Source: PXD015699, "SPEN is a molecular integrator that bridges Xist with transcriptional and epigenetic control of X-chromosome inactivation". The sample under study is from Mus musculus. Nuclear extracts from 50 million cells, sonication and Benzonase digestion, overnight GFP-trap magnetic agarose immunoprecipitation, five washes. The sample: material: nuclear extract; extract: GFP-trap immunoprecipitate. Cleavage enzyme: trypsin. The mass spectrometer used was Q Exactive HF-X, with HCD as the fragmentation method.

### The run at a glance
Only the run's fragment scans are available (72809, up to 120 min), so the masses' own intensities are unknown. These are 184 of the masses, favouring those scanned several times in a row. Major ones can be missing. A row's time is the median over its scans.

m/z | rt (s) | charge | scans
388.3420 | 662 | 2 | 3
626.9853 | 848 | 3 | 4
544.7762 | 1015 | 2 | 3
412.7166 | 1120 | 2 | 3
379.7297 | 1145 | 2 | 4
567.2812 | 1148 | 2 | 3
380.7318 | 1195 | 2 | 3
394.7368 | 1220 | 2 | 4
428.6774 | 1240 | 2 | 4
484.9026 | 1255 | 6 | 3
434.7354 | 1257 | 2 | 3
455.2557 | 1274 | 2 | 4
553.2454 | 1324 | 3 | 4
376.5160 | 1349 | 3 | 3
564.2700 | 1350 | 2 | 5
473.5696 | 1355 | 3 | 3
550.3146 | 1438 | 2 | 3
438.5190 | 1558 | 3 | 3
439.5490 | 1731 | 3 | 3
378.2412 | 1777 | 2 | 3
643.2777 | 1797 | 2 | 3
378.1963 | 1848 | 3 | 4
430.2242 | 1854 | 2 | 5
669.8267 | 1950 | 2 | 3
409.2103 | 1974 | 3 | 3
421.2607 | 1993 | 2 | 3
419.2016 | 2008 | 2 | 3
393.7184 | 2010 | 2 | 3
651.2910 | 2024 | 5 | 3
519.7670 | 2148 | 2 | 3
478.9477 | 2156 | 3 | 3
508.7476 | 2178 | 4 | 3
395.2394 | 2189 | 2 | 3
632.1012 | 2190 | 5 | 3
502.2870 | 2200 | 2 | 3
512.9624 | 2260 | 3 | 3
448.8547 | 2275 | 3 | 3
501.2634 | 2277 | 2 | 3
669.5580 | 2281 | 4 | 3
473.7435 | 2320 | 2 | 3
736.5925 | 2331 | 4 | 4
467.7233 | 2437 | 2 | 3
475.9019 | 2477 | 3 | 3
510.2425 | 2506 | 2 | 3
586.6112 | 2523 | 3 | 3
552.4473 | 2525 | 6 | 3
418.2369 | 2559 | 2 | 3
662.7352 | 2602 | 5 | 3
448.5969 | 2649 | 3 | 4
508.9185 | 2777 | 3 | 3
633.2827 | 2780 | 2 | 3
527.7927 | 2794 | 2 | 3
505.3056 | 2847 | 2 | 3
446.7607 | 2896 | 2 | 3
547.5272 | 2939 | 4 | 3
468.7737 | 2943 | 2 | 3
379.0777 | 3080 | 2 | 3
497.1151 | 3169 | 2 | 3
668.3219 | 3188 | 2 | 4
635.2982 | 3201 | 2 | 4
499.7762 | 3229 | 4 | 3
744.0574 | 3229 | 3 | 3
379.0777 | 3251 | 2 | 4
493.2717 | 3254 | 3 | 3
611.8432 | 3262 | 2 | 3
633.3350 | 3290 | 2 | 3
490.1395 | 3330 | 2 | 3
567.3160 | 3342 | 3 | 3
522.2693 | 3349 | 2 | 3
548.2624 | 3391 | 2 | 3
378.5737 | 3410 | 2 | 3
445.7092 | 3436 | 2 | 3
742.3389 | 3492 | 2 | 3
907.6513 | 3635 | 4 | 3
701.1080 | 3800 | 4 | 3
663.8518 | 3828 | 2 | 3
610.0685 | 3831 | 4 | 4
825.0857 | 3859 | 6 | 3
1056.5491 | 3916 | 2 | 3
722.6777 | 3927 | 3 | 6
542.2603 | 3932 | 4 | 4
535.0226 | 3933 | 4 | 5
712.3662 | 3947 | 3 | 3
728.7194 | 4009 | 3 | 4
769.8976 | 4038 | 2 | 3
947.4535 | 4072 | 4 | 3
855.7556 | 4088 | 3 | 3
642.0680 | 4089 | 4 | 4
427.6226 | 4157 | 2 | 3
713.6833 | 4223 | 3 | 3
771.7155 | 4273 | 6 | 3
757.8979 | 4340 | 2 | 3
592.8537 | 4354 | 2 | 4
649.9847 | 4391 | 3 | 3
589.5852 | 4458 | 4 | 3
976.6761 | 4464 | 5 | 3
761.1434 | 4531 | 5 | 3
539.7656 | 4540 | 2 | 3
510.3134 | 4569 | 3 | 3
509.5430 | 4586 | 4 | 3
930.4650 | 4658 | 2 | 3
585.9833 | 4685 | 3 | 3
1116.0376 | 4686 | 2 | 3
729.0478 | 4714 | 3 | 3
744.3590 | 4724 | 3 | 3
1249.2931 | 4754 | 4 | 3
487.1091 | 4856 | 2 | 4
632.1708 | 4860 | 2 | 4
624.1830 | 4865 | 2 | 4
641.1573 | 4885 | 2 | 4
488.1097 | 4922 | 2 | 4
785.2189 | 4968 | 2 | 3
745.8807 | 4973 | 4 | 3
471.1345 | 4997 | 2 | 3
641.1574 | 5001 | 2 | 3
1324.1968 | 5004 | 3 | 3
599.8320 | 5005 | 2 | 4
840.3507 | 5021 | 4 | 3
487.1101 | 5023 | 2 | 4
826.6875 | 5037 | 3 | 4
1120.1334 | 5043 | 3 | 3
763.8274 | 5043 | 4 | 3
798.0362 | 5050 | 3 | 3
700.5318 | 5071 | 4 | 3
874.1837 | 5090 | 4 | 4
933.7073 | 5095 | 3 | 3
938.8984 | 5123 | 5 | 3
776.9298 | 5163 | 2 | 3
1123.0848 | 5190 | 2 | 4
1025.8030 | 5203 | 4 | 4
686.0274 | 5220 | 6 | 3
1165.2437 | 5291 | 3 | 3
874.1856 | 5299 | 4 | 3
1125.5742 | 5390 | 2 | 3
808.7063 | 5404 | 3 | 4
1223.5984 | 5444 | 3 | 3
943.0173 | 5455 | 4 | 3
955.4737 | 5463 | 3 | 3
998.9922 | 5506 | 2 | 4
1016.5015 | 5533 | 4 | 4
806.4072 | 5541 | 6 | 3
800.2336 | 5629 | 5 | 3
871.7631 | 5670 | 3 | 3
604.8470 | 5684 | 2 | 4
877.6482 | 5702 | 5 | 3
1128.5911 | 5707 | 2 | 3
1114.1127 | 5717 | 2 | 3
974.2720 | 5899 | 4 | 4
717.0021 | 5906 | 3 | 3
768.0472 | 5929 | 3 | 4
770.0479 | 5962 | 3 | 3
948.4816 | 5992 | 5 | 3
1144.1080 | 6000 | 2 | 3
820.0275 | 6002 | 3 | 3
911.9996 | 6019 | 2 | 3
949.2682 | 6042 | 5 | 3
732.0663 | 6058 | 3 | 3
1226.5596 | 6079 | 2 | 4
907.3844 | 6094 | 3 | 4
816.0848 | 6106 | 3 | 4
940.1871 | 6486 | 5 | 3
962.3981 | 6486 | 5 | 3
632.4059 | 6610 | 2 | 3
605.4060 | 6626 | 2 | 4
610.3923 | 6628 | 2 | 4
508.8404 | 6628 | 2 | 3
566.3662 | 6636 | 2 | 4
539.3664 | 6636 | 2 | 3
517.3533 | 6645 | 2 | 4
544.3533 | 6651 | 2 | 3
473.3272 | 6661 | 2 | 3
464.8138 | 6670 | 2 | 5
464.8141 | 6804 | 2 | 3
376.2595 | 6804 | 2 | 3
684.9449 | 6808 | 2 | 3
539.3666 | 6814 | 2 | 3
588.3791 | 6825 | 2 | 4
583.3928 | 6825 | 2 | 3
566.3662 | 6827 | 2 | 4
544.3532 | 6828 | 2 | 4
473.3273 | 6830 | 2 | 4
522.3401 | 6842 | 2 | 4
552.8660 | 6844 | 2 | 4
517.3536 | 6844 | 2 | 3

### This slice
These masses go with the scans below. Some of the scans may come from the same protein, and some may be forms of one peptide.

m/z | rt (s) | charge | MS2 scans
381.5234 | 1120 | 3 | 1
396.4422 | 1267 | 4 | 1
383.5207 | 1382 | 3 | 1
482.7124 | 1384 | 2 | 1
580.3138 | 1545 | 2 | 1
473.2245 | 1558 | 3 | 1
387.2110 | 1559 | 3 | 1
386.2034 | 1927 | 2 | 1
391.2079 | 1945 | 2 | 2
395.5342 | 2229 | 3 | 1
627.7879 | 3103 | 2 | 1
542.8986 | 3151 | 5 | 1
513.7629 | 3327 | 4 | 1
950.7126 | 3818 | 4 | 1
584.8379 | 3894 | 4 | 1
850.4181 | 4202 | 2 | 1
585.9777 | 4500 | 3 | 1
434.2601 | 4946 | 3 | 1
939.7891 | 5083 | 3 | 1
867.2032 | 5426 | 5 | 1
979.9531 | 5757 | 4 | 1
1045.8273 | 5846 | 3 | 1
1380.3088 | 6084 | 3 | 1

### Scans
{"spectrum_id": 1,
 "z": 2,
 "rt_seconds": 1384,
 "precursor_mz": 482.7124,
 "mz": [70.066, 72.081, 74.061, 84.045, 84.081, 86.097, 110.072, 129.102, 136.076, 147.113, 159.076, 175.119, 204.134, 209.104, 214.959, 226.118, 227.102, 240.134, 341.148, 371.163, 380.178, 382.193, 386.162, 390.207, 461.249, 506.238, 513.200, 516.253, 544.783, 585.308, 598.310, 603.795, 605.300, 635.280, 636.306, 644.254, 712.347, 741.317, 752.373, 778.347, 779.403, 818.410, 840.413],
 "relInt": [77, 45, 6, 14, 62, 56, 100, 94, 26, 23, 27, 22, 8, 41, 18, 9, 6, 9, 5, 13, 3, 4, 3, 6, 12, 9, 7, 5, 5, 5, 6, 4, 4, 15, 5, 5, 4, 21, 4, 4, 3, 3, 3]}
Interpretation: GEEK[+8.0142]PSM[+15.9949]Y
Confidence in the match: long shot
Not ruled out: n/a
Protein: Proteasome activator complex subunit 2 (Psme2, P97372), if the peptide is right
Ions assigned:
70.07	immonium P
84.05	immonium E-H2O
136.08	immonium Y
159.08	a2
513.20	y4
585.31	y5-CH4SO
636.31	b6
778.35	y6

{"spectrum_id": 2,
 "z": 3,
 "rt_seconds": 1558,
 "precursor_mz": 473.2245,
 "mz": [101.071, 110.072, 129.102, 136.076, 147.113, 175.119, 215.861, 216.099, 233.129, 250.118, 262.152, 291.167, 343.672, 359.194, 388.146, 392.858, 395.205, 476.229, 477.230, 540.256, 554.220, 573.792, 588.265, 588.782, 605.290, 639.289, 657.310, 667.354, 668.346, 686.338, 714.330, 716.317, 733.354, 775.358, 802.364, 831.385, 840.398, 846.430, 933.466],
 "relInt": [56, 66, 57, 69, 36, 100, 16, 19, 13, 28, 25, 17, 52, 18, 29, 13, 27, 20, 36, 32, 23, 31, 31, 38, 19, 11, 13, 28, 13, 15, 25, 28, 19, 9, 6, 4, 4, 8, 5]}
Interpretation: SGGADPSLQQGEGSK
Confidence in the match: near certain
Not ruled out: n/a
Protein: Signal recognition particle 19 kDa protein (Q8BZ07)
Ions assigned:
101.07	immonium Q
129.10	y1-H2O
147.11	y1
291.17	y3
388.15	b5
477.23	y5
554.22	b7-H2O
588.27	y6-NH3
605.29	y6
716.32	y7-NH3
733.35	y7
846.43	y8
933.47	y9

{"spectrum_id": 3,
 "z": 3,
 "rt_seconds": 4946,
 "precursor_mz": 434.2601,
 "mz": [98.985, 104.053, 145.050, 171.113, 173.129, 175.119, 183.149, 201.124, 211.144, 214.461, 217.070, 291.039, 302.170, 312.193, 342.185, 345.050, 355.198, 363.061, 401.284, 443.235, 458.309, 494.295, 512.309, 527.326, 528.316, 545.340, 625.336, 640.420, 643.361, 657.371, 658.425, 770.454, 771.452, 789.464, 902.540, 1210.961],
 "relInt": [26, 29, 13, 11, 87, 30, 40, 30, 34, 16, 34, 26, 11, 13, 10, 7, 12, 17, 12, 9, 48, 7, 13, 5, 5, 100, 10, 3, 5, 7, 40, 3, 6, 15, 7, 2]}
Interpretation: SITPLMLSGIIR
Confidence in the match: near certain
Not ruled out: n/a
Protein: Lysine-specific demethylase 2B (Kdm2b, Q6P1G2)
Ions assigned:
104.05	immonium M
171.11	int GI
173.13	a2
175.12	y1
183.15	int PL-CO
201.12	b2
211.14	int PL
302.17	b3
312.19	int ITP
342.19	int PLM
401.28	y3
443.24	int TPLM
458.31	y4
494.30	b5-H2O
512.31	b5
527.33	y5-H2O
528.32	y5-NH3
545.34	y5
625.34	b6-H2O
640.42	y6-H2O
658.43	y6
771.45	y7-H2O
789.46	y7
902.54	y8

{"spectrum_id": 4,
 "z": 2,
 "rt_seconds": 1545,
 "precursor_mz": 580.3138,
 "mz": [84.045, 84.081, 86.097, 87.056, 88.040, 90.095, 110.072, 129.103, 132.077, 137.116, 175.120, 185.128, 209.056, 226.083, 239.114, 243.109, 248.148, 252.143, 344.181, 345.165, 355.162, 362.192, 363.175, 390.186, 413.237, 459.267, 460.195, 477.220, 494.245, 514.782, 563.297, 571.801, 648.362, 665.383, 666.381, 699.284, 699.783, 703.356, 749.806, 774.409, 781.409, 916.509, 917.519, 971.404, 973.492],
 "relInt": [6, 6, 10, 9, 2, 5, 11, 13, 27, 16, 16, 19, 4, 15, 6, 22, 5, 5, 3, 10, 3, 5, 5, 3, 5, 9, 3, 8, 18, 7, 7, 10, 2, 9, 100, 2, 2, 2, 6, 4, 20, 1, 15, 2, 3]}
Interpretation: NQK[+8.0142]DPGVLDR[+10.0083]
Confidence in the match: near certain
Not ruled out: n/a
Protein: Protein S100-A11 (S100a11, P50543)
Ions assigned:
84.05	immonium Q-NH3
86.10	immonium L/I
87.06	a1
88.04	immonium D
185.13	y1
226.08	b2-NH3
243.11	b2
252.14	int K[+8.0142]D
362.19	b3-NH3
413.24	y3
459.27	y8++
477.22	b4-NH3
494.25	b4
514.78	y9-NH3++
571.80	precursor-NH3++
666.38	y6
781.41	y7
917.52	y8

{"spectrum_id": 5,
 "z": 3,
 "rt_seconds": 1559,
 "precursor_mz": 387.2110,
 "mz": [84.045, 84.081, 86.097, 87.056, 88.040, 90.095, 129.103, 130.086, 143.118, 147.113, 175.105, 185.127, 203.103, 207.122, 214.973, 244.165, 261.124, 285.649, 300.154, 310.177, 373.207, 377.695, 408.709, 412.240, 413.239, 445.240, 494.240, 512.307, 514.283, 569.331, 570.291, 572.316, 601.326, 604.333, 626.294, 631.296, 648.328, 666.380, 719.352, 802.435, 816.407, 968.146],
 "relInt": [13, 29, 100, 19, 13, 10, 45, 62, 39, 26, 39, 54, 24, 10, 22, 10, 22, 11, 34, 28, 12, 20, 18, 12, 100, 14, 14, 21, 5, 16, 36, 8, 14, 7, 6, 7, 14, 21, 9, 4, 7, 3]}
The same neutral mass as scan 4, in a different charge state and at about the same time. The peaks in common include that scan's b4, y1, y3 and y6.
Interpretation: NQK[+8.0142]DPGVLDR[+10.0083]
Confidence in the match: near certain
Not ruled out: n/a
Protein: Protein S100-A11 (S100a11, P50543)
Ions assigned:
84.05	immonium Q-NH3
86.10	immonium L/I
87.06	a1
88.04	immonium D
185.13	y1
207.12	y3++
300.15	y2
413.24	y3
494.24	b4
512.31	y4
514.28	y9-H2O++
569.33	y5
631.30	b6-NH3
666.38	y6

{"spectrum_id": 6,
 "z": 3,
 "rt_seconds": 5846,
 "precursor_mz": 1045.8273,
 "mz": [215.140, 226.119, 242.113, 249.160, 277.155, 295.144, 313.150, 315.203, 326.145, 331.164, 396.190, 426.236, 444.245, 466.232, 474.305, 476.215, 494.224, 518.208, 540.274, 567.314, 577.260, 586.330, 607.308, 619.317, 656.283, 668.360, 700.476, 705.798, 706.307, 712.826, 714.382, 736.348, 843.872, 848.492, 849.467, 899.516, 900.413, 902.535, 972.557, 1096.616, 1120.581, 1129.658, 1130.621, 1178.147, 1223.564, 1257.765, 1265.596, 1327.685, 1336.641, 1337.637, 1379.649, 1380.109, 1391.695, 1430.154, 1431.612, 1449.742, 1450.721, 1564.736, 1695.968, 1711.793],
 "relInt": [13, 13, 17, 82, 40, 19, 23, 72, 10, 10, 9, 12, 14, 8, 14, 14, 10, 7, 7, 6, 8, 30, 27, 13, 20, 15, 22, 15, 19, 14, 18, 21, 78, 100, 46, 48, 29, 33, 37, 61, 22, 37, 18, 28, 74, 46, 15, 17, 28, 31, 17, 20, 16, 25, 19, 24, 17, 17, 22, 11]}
Interpretation: YLTSEAEDHHQLFDLIENMLEYEPAK
Confidence in the match: very likely
Not ruled out: n/a
Protein: Dual specificity protein kinase CLK2 (Clk2, O35491)
Ions assigned:
249.16	a2
277.16	b2
315.20	y3
426.24	y4-H2O
444.25	y4
518.21	int DHHQ
607.31	y5
656.28	b11++
712.83	b12++
736.35	y6
843.87	b14++
900.41	b15++
1223.56	y10
1336.64	y11
1337.64	y11 isotope
1379.65	y23++
1430.15	y24++
1449.74	y12
1564.74	y13

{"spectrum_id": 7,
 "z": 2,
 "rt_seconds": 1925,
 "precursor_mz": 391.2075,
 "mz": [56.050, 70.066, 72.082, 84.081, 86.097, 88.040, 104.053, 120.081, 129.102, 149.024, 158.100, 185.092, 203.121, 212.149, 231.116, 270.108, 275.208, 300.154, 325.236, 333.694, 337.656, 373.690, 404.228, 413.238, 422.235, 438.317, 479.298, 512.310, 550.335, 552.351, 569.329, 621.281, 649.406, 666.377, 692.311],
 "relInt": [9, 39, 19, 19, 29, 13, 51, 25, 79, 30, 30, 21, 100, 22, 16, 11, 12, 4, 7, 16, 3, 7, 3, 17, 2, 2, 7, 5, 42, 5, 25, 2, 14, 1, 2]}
Relative to scan 5, this peptide measures about 378.21 Da lighter. The peaks in common include scan 5's y2, y3, y4, y5 and y6.
Interpretation: DPGVLDR[+10.0083]
Confidence in the match: very likely
Not ruled out: n/a
Protein: Protein S100-A11 (S100a11, P50543)
Ions assigned:
70.07	immonium P
72.08	immonium V
86.10	immonium L/I
88.04	a1
185.09	a2
270.11	b3
300.15	y2
333.69	y6++
413.24	y3
512.31	y4
569.33	y5
666.38	y6

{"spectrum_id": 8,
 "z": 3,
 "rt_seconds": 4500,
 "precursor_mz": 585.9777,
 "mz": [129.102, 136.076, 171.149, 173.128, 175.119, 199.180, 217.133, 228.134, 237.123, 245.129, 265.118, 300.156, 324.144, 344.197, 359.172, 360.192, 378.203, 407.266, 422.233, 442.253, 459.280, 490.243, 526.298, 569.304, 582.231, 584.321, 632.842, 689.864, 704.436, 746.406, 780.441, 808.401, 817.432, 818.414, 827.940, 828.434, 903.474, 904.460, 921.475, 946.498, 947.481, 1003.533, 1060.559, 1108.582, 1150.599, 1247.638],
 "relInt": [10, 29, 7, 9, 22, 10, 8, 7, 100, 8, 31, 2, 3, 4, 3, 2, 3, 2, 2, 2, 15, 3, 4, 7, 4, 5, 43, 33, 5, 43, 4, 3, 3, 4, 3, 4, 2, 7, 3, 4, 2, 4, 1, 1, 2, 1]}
Interpretation: TYINPFVSFIDQRR
Confidence in the match: near certain
Not ruled out: n/a
Protein: SEC24 homolog B, COPII coat complex component (Sec24b, Q80ZX0)
Ions assigned:
136.08	immonium Y
175.12	y1
217.13	int PF-CO
228.13	int IN
237.12	a2
245.13	int PF
265.12	b2
344.20	y5++
359.17	int NPF
360.19	b3-H2O
378.20	b3
442.25	y3-NH3
459.28	y3
584.32	y9++
632.84	y10++
689.86	y11++
746.41	y12++
817.43	b7-H2O
818.41	b7-NH3
827.94	y13++
903.47	y7-H2O
904.46	b8-H2O
1003.53	y8-NH3
1150.60	y9-NH3

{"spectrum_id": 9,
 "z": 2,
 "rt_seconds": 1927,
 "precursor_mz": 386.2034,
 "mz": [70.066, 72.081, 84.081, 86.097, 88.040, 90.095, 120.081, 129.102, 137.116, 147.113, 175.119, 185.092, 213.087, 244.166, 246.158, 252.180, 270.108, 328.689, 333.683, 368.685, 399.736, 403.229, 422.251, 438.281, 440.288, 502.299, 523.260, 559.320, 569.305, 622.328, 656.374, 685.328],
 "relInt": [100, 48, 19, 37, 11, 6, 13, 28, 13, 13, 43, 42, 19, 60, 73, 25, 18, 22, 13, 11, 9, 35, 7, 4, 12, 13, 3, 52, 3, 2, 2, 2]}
Against scan 7, the neutral mass is about 10.01 Da lighter. Recurring here: scan 7's b3. Shifted by that mass, divided by the ion's charge: scan 7's y3 to 403.23, y4 to 502.30, y5 to 559.32, y6 to 656.37, y6++ to 328.69.
Interpretation: DPGVLDR
Confidence in the match: near certain
Not ruled out: n/a
Protein: Protein S100-A11 (S100a11, P50543)
Ions assigned:
70.07	immonium P
72.08	immonium V
86.10	immonium L/I
88.04	a1
175.12	y1
185.09	a2
213.09	b2
270.11	b3
328.69	y6++
403.23	y3
502.30	y4
559.32	y5
656.37	y6

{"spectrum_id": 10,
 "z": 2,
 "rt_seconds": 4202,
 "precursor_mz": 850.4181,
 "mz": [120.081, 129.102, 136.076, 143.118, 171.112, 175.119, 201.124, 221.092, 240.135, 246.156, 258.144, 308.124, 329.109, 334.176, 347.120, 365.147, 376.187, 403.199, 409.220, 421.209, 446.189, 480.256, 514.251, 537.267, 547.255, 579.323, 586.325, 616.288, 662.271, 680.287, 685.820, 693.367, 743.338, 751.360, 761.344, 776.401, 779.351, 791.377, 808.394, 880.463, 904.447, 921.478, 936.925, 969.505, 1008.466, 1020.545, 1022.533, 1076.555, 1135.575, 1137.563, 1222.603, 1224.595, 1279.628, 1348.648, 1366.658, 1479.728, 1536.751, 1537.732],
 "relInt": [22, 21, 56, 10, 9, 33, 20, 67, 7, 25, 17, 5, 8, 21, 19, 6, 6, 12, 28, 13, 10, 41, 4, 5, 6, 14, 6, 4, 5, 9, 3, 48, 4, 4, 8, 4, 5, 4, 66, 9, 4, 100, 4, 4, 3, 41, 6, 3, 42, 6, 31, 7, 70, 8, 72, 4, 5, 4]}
Interpretation: YGLSGSDVLDNVAYAR
Confidence in the match: near certain
Not ruled out: n/a
Protein: DNA repair protein RAD51 homolog 1 (Rad51, Q08297)
Ions assigned:
136.08	immonium Y
143.12	int GL-CO
171.11	int GL
175.12	y1
201.12	int LS
221.09	b2
240.14	int GLS-H2O
246.16	y2
258.14	int GLS
334.18	b3
347.12	int SGSD
403.20	b4-H2O
409.22	y3
421.21	b4
480.26	y4
547.26	b6-H2O
579.32	y5
680.29	b7
693.37	y6
751.36	a8
761.34	b8-H2O
779.35	b8
808.39	y7
904.45	y8-NH3
921.48	y8
1020.55	y9
1135.58	y10
1222.60	y11
1279.63	y12
1348.65	y13-H2O
1366.66	y13
1536.75	y15

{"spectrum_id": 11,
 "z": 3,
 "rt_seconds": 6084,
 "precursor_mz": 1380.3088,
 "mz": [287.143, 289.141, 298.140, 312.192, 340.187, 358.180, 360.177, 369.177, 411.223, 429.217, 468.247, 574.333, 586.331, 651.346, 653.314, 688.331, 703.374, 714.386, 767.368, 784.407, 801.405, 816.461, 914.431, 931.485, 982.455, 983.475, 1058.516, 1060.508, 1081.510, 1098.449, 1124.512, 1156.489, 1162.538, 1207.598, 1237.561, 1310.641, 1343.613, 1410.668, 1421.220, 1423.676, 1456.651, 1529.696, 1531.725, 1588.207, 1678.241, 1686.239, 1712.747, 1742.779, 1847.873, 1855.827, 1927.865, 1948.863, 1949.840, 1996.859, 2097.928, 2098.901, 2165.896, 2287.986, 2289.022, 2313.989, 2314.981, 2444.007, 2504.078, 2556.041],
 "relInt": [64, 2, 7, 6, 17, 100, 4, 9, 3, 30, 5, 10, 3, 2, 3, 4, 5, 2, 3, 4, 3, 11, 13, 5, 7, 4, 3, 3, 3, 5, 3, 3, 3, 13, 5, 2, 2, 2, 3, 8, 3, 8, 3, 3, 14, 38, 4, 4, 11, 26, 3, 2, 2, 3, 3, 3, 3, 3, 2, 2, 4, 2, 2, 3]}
Interpretation: [+42.0106]-MIAAPEIPTDFNLLQESETHFSSDTDFEDIEGKNQK
Confidence in the match: very likely
Not ruled out: n/a
Protein: Cohesin subunit SA-2 (Stag2, O35638)
Ions assigned:
287.14	b2
298.14	int APE
312.19	int IPT
340.19	int PEI
358.18	b3
369.18	int AAPE
411.22	int APEI
429.22	b4
574.33	y5
653.31	y11-NH3++
688.33	int PTDFNL
703.37	y6
816.46	y7
931.49	y8
1060.51	y9
1081.51	b10
1207.60	y10
1423.68	y12
1529.70	y26++
1686.24	y29++
1712.75	y15
1742.78	y30++
1855.83	y32++
1996.86	y17
2097.93	y18
2313.99	y20
2314.98	y20 isotope

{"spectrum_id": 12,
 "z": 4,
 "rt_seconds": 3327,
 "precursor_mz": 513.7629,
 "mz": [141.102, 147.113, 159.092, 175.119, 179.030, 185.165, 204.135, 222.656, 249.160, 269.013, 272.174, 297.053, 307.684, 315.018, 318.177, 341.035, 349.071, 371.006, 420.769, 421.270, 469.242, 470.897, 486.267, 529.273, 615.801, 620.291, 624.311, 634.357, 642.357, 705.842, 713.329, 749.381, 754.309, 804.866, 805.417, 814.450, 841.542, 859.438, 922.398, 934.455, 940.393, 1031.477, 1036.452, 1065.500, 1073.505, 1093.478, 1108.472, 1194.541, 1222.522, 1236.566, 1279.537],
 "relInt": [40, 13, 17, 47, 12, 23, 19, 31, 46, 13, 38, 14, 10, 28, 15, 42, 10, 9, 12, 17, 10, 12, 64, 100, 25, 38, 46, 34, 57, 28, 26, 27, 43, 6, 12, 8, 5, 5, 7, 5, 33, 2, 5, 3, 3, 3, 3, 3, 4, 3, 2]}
Interpretation: SRLGDLYEEEMRELRR
Confidence in the match: very likely
Not ruled out: n/a
Protein: Vimentin (Vim, P20152)
Ions assigned:
175.12	y1
222.66	y3++
470.90	y10+++
486.27	y7-H2O++
529.27	b5
615.80	y9-NH3++
624.31	y9++
642.36	b6
705.84	y10++
804.87	b13++
805.42	b7
934.46	b8

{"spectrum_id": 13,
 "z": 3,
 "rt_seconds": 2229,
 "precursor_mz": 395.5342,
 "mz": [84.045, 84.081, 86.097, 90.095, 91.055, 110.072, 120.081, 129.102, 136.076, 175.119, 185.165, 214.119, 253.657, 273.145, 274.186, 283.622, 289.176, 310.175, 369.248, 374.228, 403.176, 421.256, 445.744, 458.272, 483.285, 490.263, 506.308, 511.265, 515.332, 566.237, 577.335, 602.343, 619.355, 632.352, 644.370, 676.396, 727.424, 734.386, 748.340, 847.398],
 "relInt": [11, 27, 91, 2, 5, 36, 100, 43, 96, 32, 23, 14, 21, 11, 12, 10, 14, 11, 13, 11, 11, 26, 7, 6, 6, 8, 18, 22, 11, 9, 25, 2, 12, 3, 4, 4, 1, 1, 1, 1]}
Interpretation: YMRDPTFVR
Confidence in the match: near certain
Not ruled out: n/a
Protein: Probable ATP-dependent RNA helicase DDX20 (Ddx20, Q9JJY4)
Ions assigned:
120.08	immonium F
136.08	immonium Y
175.12	y1
274.19	y2
283.62	b4++
403.18	int MRD
421.26	y3
445.74	y7++
511.27	y8++
566.24	b4
619.36	y5
734.39	y6

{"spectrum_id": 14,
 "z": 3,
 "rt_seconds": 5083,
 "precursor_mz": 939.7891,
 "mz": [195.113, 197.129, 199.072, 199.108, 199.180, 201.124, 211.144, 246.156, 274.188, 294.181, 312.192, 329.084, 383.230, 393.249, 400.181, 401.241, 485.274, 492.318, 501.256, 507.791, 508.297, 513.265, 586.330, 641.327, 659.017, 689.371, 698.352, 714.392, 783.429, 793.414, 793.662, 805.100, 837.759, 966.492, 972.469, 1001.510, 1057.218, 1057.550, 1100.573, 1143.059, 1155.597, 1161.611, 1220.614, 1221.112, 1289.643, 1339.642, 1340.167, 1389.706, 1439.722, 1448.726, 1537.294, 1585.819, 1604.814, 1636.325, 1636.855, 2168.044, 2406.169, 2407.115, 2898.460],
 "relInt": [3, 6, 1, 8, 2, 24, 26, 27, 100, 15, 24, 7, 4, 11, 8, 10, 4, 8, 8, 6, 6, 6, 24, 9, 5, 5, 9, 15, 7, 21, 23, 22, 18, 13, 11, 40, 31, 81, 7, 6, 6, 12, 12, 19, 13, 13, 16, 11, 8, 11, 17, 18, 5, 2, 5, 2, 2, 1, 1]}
Interpretation: none found

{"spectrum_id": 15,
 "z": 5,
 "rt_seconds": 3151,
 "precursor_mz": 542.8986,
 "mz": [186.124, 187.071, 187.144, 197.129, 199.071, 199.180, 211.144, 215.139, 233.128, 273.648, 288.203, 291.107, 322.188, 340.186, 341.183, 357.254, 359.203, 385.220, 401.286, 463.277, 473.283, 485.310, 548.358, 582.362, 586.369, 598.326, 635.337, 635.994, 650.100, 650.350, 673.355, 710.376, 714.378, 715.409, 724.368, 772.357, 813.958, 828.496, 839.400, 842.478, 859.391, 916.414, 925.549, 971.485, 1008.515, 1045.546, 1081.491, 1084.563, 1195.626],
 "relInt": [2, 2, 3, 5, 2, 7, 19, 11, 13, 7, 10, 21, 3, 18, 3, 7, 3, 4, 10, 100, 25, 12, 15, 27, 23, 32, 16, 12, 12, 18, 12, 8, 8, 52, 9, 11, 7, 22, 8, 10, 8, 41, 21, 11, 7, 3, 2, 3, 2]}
Interpretation: IDRLTDEGAIHVNDRVVPQPPLQK
Confidence in the match: very likely
Not ruled out: n/a
Protein: SEC24 homolog B, COPII coat complex component (Sec24b, Q80ZX0)
Ions assigned:
385.22	b3
485.31	y4
582.36	y5
635.34	b17+++
710.38	b19+++
714.38	b6
813.96	y14++
971.49	b9
1084.56	b10
Likely interfering peptide: SAPLEIGLQR (2+, m/z 542.31): y4 473.28, y5 586.37, y6 715.41, y7 828.50, y8 925.55

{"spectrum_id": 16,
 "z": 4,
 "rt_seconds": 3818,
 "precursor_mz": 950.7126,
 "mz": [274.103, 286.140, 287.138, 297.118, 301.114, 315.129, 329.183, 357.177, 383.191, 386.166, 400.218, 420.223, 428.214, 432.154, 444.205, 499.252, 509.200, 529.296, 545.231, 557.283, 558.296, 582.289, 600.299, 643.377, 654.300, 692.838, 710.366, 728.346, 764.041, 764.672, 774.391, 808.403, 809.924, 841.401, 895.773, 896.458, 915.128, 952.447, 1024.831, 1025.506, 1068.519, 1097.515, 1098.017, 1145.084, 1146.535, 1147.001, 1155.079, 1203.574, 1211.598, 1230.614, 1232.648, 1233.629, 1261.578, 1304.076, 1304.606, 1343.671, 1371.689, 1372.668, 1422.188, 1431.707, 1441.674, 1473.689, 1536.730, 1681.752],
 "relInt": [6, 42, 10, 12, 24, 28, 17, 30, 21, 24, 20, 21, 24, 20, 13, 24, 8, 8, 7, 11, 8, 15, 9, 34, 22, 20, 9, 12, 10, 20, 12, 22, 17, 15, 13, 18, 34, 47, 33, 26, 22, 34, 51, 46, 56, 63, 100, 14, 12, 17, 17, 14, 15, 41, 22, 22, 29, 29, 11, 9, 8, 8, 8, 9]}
Interpretation: LGDAAATENNTGPEAVGPSRPLPEAPHGAVDSGMLWSK
Confidence in the match: very likely
Not ruled out: n/a
Protein: SH3 and PX domain-containing protein 2B (Sh3pxd2b, A2AAY5)
Ions assigned:
286.14	b3
315.13	int GDAA
329.18	a4
357.18	b4
400.22	a5
420.22	y3
428.21	b5
499.25	b6
582.29	b7-H2O
600.30	b7
692.84	y13++
808.40	y7
841.40	y16++
1145.08	y22++
1371.69	y27++

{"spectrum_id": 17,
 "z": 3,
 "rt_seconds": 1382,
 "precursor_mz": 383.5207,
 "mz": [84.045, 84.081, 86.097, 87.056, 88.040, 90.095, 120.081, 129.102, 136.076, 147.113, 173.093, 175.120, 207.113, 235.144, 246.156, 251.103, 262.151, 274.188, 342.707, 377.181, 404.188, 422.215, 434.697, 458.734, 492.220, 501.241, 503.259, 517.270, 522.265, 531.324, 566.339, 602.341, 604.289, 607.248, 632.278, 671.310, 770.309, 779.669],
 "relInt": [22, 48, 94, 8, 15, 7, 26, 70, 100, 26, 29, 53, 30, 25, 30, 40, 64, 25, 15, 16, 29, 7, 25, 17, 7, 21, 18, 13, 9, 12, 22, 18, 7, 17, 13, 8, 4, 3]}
Interpretation: SREQMINDR
Confidence in the match: near certain
Not ruled out: n/a
Protein: Anaphase-promoting complex subunit CDC26 (Cdc26, Q99JP4)
Ions assigned:
84.05	immonium E-H2O
86.10	immonium L/I
87.06	immonium N
88.04	immonium D
175.12	y1
404.19	y3
501.24	b4
517.27	y4
522.27	y8-H2O++
604.29	a5
632.28	b5

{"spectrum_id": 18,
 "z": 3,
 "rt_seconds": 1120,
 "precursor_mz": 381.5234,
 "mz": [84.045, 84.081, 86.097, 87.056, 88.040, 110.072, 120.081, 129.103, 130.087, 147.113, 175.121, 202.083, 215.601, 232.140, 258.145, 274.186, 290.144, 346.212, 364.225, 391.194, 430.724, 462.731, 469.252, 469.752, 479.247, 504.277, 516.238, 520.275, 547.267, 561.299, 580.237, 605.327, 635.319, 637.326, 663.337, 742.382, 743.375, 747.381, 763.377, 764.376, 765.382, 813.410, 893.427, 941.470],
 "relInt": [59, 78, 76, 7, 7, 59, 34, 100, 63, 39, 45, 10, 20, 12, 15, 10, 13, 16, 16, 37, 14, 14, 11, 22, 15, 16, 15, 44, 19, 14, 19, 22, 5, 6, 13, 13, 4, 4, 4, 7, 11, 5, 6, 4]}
Interpretation: SNQAHTLSER
Confidence in the match: near certain
Not ruled out: n/a
Protein: Inhibitor of Bruton tyrosine kinase (Ibtk, Q6ZPR6)
Ions assigned:
84.05	immonium E-H2O
86.10	immonium L/I
87.06	immonium N
110.07	immonium H
175.12	y1
202.08	b2
391.19	y3
462.73	y8-NH3++
504.28	y4
605.33	y5
742.38	y6
813.41	y7
941.47	y8

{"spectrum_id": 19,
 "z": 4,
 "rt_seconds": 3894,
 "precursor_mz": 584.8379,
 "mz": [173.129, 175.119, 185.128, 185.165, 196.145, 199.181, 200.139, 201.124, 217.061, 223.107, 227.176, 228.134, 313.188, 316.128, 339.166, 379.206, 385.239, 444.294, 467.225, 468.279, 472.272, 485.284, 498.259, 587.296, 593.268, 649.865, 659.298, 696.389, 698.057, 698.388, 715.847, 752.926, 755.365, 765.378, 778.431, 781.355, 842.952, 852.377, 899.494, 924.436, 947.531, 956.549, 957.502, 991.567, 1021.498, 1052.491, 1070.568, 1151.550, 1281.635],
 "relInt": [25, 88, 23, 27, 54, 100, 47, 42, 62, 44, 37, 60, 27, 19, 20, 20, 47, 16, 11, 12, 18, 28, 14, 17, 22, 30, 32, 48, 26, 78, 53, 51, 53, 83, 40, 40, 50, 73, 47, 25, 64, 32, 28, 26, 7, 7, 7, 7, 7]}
Interpretation: ILQALLEKEGELQQVELARR
Confidence in the match: very likely
Not ruled out: n/a
Protein: Trichoplein keratin filament-binding protein (Tchp, Q3TVW5)
Ions assigned:
175.12	y1
199.18	a2
227.18	b2
313.19	int LQA
649.87	y11++
778.43	y13++
842.95	y14++
899.49	y15++
947.53	y16-NH3++

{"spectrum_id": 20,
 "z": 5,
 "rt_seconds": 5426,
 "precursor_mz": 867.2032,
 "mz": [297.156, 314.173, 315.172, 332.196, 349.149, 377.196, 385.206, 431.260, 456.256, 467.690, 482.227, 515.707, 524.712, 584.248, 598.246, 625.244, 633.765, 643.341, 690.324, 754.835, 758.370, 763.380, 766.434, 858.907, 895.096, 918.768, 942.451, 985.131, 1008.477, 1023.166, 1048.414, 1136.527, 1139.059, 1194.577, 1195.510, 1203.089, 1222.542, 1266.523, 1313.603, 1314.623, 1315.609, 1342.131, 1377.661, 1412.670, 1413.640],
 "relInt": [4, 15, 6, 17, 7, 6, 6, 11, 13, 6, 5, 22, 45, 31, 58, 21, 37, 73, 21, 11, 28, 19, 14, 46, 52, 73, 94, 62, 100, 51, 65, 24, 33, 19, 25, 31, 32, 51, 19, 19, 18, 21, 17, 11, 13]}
Interpretation: QMREMEENFALEAANYQDTIGRLQDEIQNMKEEMAR
Confidence in the match: very likely
Not ruled out: n/a
Protein: Vimentin (Vim, P20152)
Ions assigned:
314.17	int ALE
332.20	int FAL
349.15	int ANY
377.20	y3
385.21	int ALEA
467.69	b7++
515.71	b8-H2O++
524.71	b8++
598.25	b9++
625.24	b10-NH3++
633.77	b10++
754.84	b12++
763.38	y6
858.91	y14-H2O++
985.13	y25+++
1008.48	y8
1048.41	b8
1136.53	y9
1139.06	y19++
1194.58	y20-NH3++
1203.09	y20++
1266.52	b10
1412.67	y24++

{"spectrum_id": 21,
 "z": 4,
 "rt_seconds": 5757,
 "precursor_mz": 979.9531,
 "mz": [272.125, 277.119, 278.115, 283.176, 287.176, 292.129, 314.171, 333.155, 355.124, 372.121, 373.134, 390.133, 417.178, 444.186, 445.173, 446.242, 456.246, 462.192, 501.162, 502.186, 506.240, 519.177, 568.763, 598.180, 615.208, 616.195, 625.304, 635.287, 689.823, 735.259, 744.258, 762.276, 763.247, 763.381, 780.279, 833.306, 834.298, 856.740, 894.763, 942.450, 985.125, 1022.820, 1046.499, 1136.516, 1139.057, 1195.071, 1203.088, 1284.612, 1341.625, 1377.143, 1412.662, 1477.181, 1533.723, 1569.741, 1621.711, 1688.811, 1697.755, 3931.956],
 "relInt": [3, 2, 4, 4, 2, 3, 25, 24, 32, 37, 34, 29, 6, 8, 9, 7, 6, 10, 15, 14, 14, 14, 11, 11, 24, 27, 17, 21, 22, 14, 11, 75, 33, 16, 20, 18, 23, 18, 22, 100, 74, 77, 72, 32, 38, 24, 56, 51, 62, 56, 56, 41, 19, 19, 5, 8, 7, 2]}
Compared with scan 20, the neutral mass is about 415.20 Da lighter. Recurring here: that scan's y6, y9, y19++, y20++, y24++ and y25+++.
Interpretation: EMEENFALEAANYQDTIGRLQDEIQNMKEEMAR
Confidence in the match: near certain
Not ruled out: n/a
Protein: Vimentin (Vim, P20152)
Ions assigned:
272.13	int EAA
278.12	int NY
292.13	int YQ
314.17	int ALE
333.16	int NFA
355.12	int EEN-H2O
372.12	b3-H2O
373.13	int EEN
390.13	b3
501.16	b4-H2O
506.24	y4
519.18	b4
568.76	y9++
615.21	b5-H2O
616.20	b5-NH3
625.30	y10++
635.29	y5
689.82	y11++
762.28	b6-H2O
763.25	b6-NH3
763.38	y6
780.28	b6
833.31	b7-H2O
834.30	b7-NH3
856.74	y21+++
894.76	y22+++
985.13	y25+++
1022.82	y26+++
1046.50	y27+++
1136.52	y9
1139.06	y19++
1203.09	y20++
1284.61	y21++
1341.63	y22++
1377.14	y23++
1412.66	y24++
1477.18	y25++
1533.72	y26++
1621.71	y13
1697.76	b29-NH3++

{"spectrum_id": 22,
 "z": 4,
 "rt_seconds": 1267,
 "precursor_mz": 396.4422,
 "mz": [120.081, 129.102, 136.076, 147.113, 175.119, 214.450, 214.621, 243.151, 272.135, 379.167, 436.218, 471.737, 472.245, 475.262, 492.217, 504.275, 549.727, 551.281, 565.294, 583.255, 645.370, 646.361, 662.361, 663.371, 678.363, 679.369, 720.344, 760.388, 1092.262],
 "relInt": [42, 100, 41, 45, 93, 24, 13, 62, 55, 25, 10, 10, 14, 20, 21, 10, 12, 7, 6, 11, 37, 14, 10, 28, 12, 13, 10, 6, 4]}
Interpretation: DGYRDGYRDGPRR
Confidence in the match: toss-up
Not ruled out: n/a
Protein: Eukaryotic translation initiation factor 4B (Eif4b, Q8BGD9), if the peptide is right
Ions assigned:
136.08	immonium Y
175.12	y1
243.15	y4++
492.22	b4
549.73	b9++

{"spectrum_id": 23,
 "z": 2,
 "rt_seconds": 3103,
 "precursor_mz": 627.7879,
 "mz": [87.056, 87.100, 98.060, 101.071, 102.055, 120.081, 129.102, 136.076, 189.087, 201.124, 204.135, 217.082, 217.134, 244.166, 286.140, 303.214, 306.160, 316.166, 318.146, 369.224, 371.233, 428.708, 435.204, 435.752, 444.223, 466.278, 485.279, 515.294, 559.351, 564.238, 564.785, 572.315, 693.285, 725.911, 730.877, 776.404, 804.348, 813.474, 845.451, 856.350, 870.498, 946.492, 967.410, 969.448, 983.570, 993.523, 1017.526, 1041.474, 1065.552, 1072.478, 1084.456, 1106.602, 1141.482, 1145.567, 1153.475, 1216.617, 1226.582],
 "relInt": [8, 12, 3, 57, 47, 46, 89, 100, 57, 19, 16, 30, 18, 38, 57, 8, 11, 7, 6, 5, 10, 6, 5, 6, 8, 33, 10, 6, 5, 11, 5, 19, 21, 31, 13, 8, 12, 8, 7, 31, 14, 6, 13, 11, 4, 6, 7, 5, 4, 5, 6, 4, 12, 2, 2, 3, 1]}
Interpretation: LGDLYEEEMR
Confidence in the match: near certain
Not ruled out: n/a
Protein: Vimentin (Vim, P20152)
Ions assigned:
102.06	immonium E
136.08	immonium Y
286.14	b3
306.16	y2
435.20	y3
564.24	y4
693.29	y5
856.35	y6
969.45	y7
1084.46	y8
1141.48	y9

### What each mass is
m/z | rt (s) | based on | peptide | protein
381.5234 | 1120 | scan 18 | SNQAHTLSER | Ibtk
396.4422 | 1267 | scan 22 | DGYRDGYRDGPRR (uncertain) | Eif4b, if the peptide is right
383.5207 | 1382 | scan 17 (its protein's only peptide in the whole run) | SREQMINDR | Cdc26 (rests on one peptide)
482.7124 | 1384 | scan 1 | GEEK[+8.0142]PSM[+15.9949]Y (only a guess) | Psme2, if the peptide is right
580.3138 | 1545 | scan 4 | NQK[+8.0142]DPGVLDR[+10.0083] | S100a11
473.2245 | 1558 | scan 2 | SGGADPSLQQGEGSK | Signal recognition particle 19 kDa protein (Q8BZ07)
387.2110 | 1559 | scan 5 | NQK[+8.0142]DPGVLDR[+10.0083] | S100a11
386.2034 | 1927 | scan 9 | DPGVLDR | S100a11
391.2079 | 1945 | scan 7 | DPGVLDR[+10.0083] | S100a11
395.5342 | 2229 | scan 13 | YMRDPTFVR | Ddx20
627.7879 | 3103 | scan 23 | LGDLYEEEMR | Vim
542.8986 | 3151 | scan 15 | IDRLTDEGAIHVNDRVVPQPPLQK | Sec24b
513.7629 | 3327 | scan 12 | SRLGDLYEEEMRELRR | Vim
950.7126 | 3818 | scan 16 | LGDAAATENNTGPEAVGPSRPLPEAPHGAVDSGMLWSK | Sh3pxd2b
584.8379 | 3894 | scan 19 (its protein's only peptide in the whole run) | ILQALLEKEGELQQVELARR | Tchp (rests on one peptide)
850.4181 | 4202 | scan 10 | YGLSGSDVLDNVAYAR | Rad51
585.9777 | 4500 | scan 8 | TYINPFVSFIDQRR | Sec24b
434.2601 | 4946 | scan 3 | SITPLMLSGIIR | Kdm2b
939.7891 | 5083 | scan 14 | unknown | -
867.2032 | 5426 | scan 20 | QMREMEENFALEAANYQDTIGRLQDEIQNMKEEMAR | Vim
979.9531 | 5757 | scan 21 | EMEENFALEAANYQDTIGRLQDEIQNMKEEMAR | Vim
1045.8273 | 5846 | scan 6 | YLTSEAEDHHQLFDLIENMLEYEPAK | Clk2
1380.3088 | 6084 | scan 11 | [+42.0106]-MIAAPEIPTDFNLLQESETHFSSDTDFEDIEGKNQK | Stag2

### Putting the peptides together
- Scans 4, 5, 7 and 9: 2 peptides of Protein S100-A11 (S100a11, P50543). These scans cover residues 48-57 of its 98 residues.
- Scans 8 and 15: 2 peptides of SEC24 homolog B, COPII coat complex component (Sec24b, Q80ZX0). These scans cover residues 593-606 and 1107-1130 of its 1251 residues.
- Scans 12, 20, 21 and 23: 4 peptides of Vimentin (Vim, P20152). These scans cover residues 144-159 and 343-378 of its 466 residues.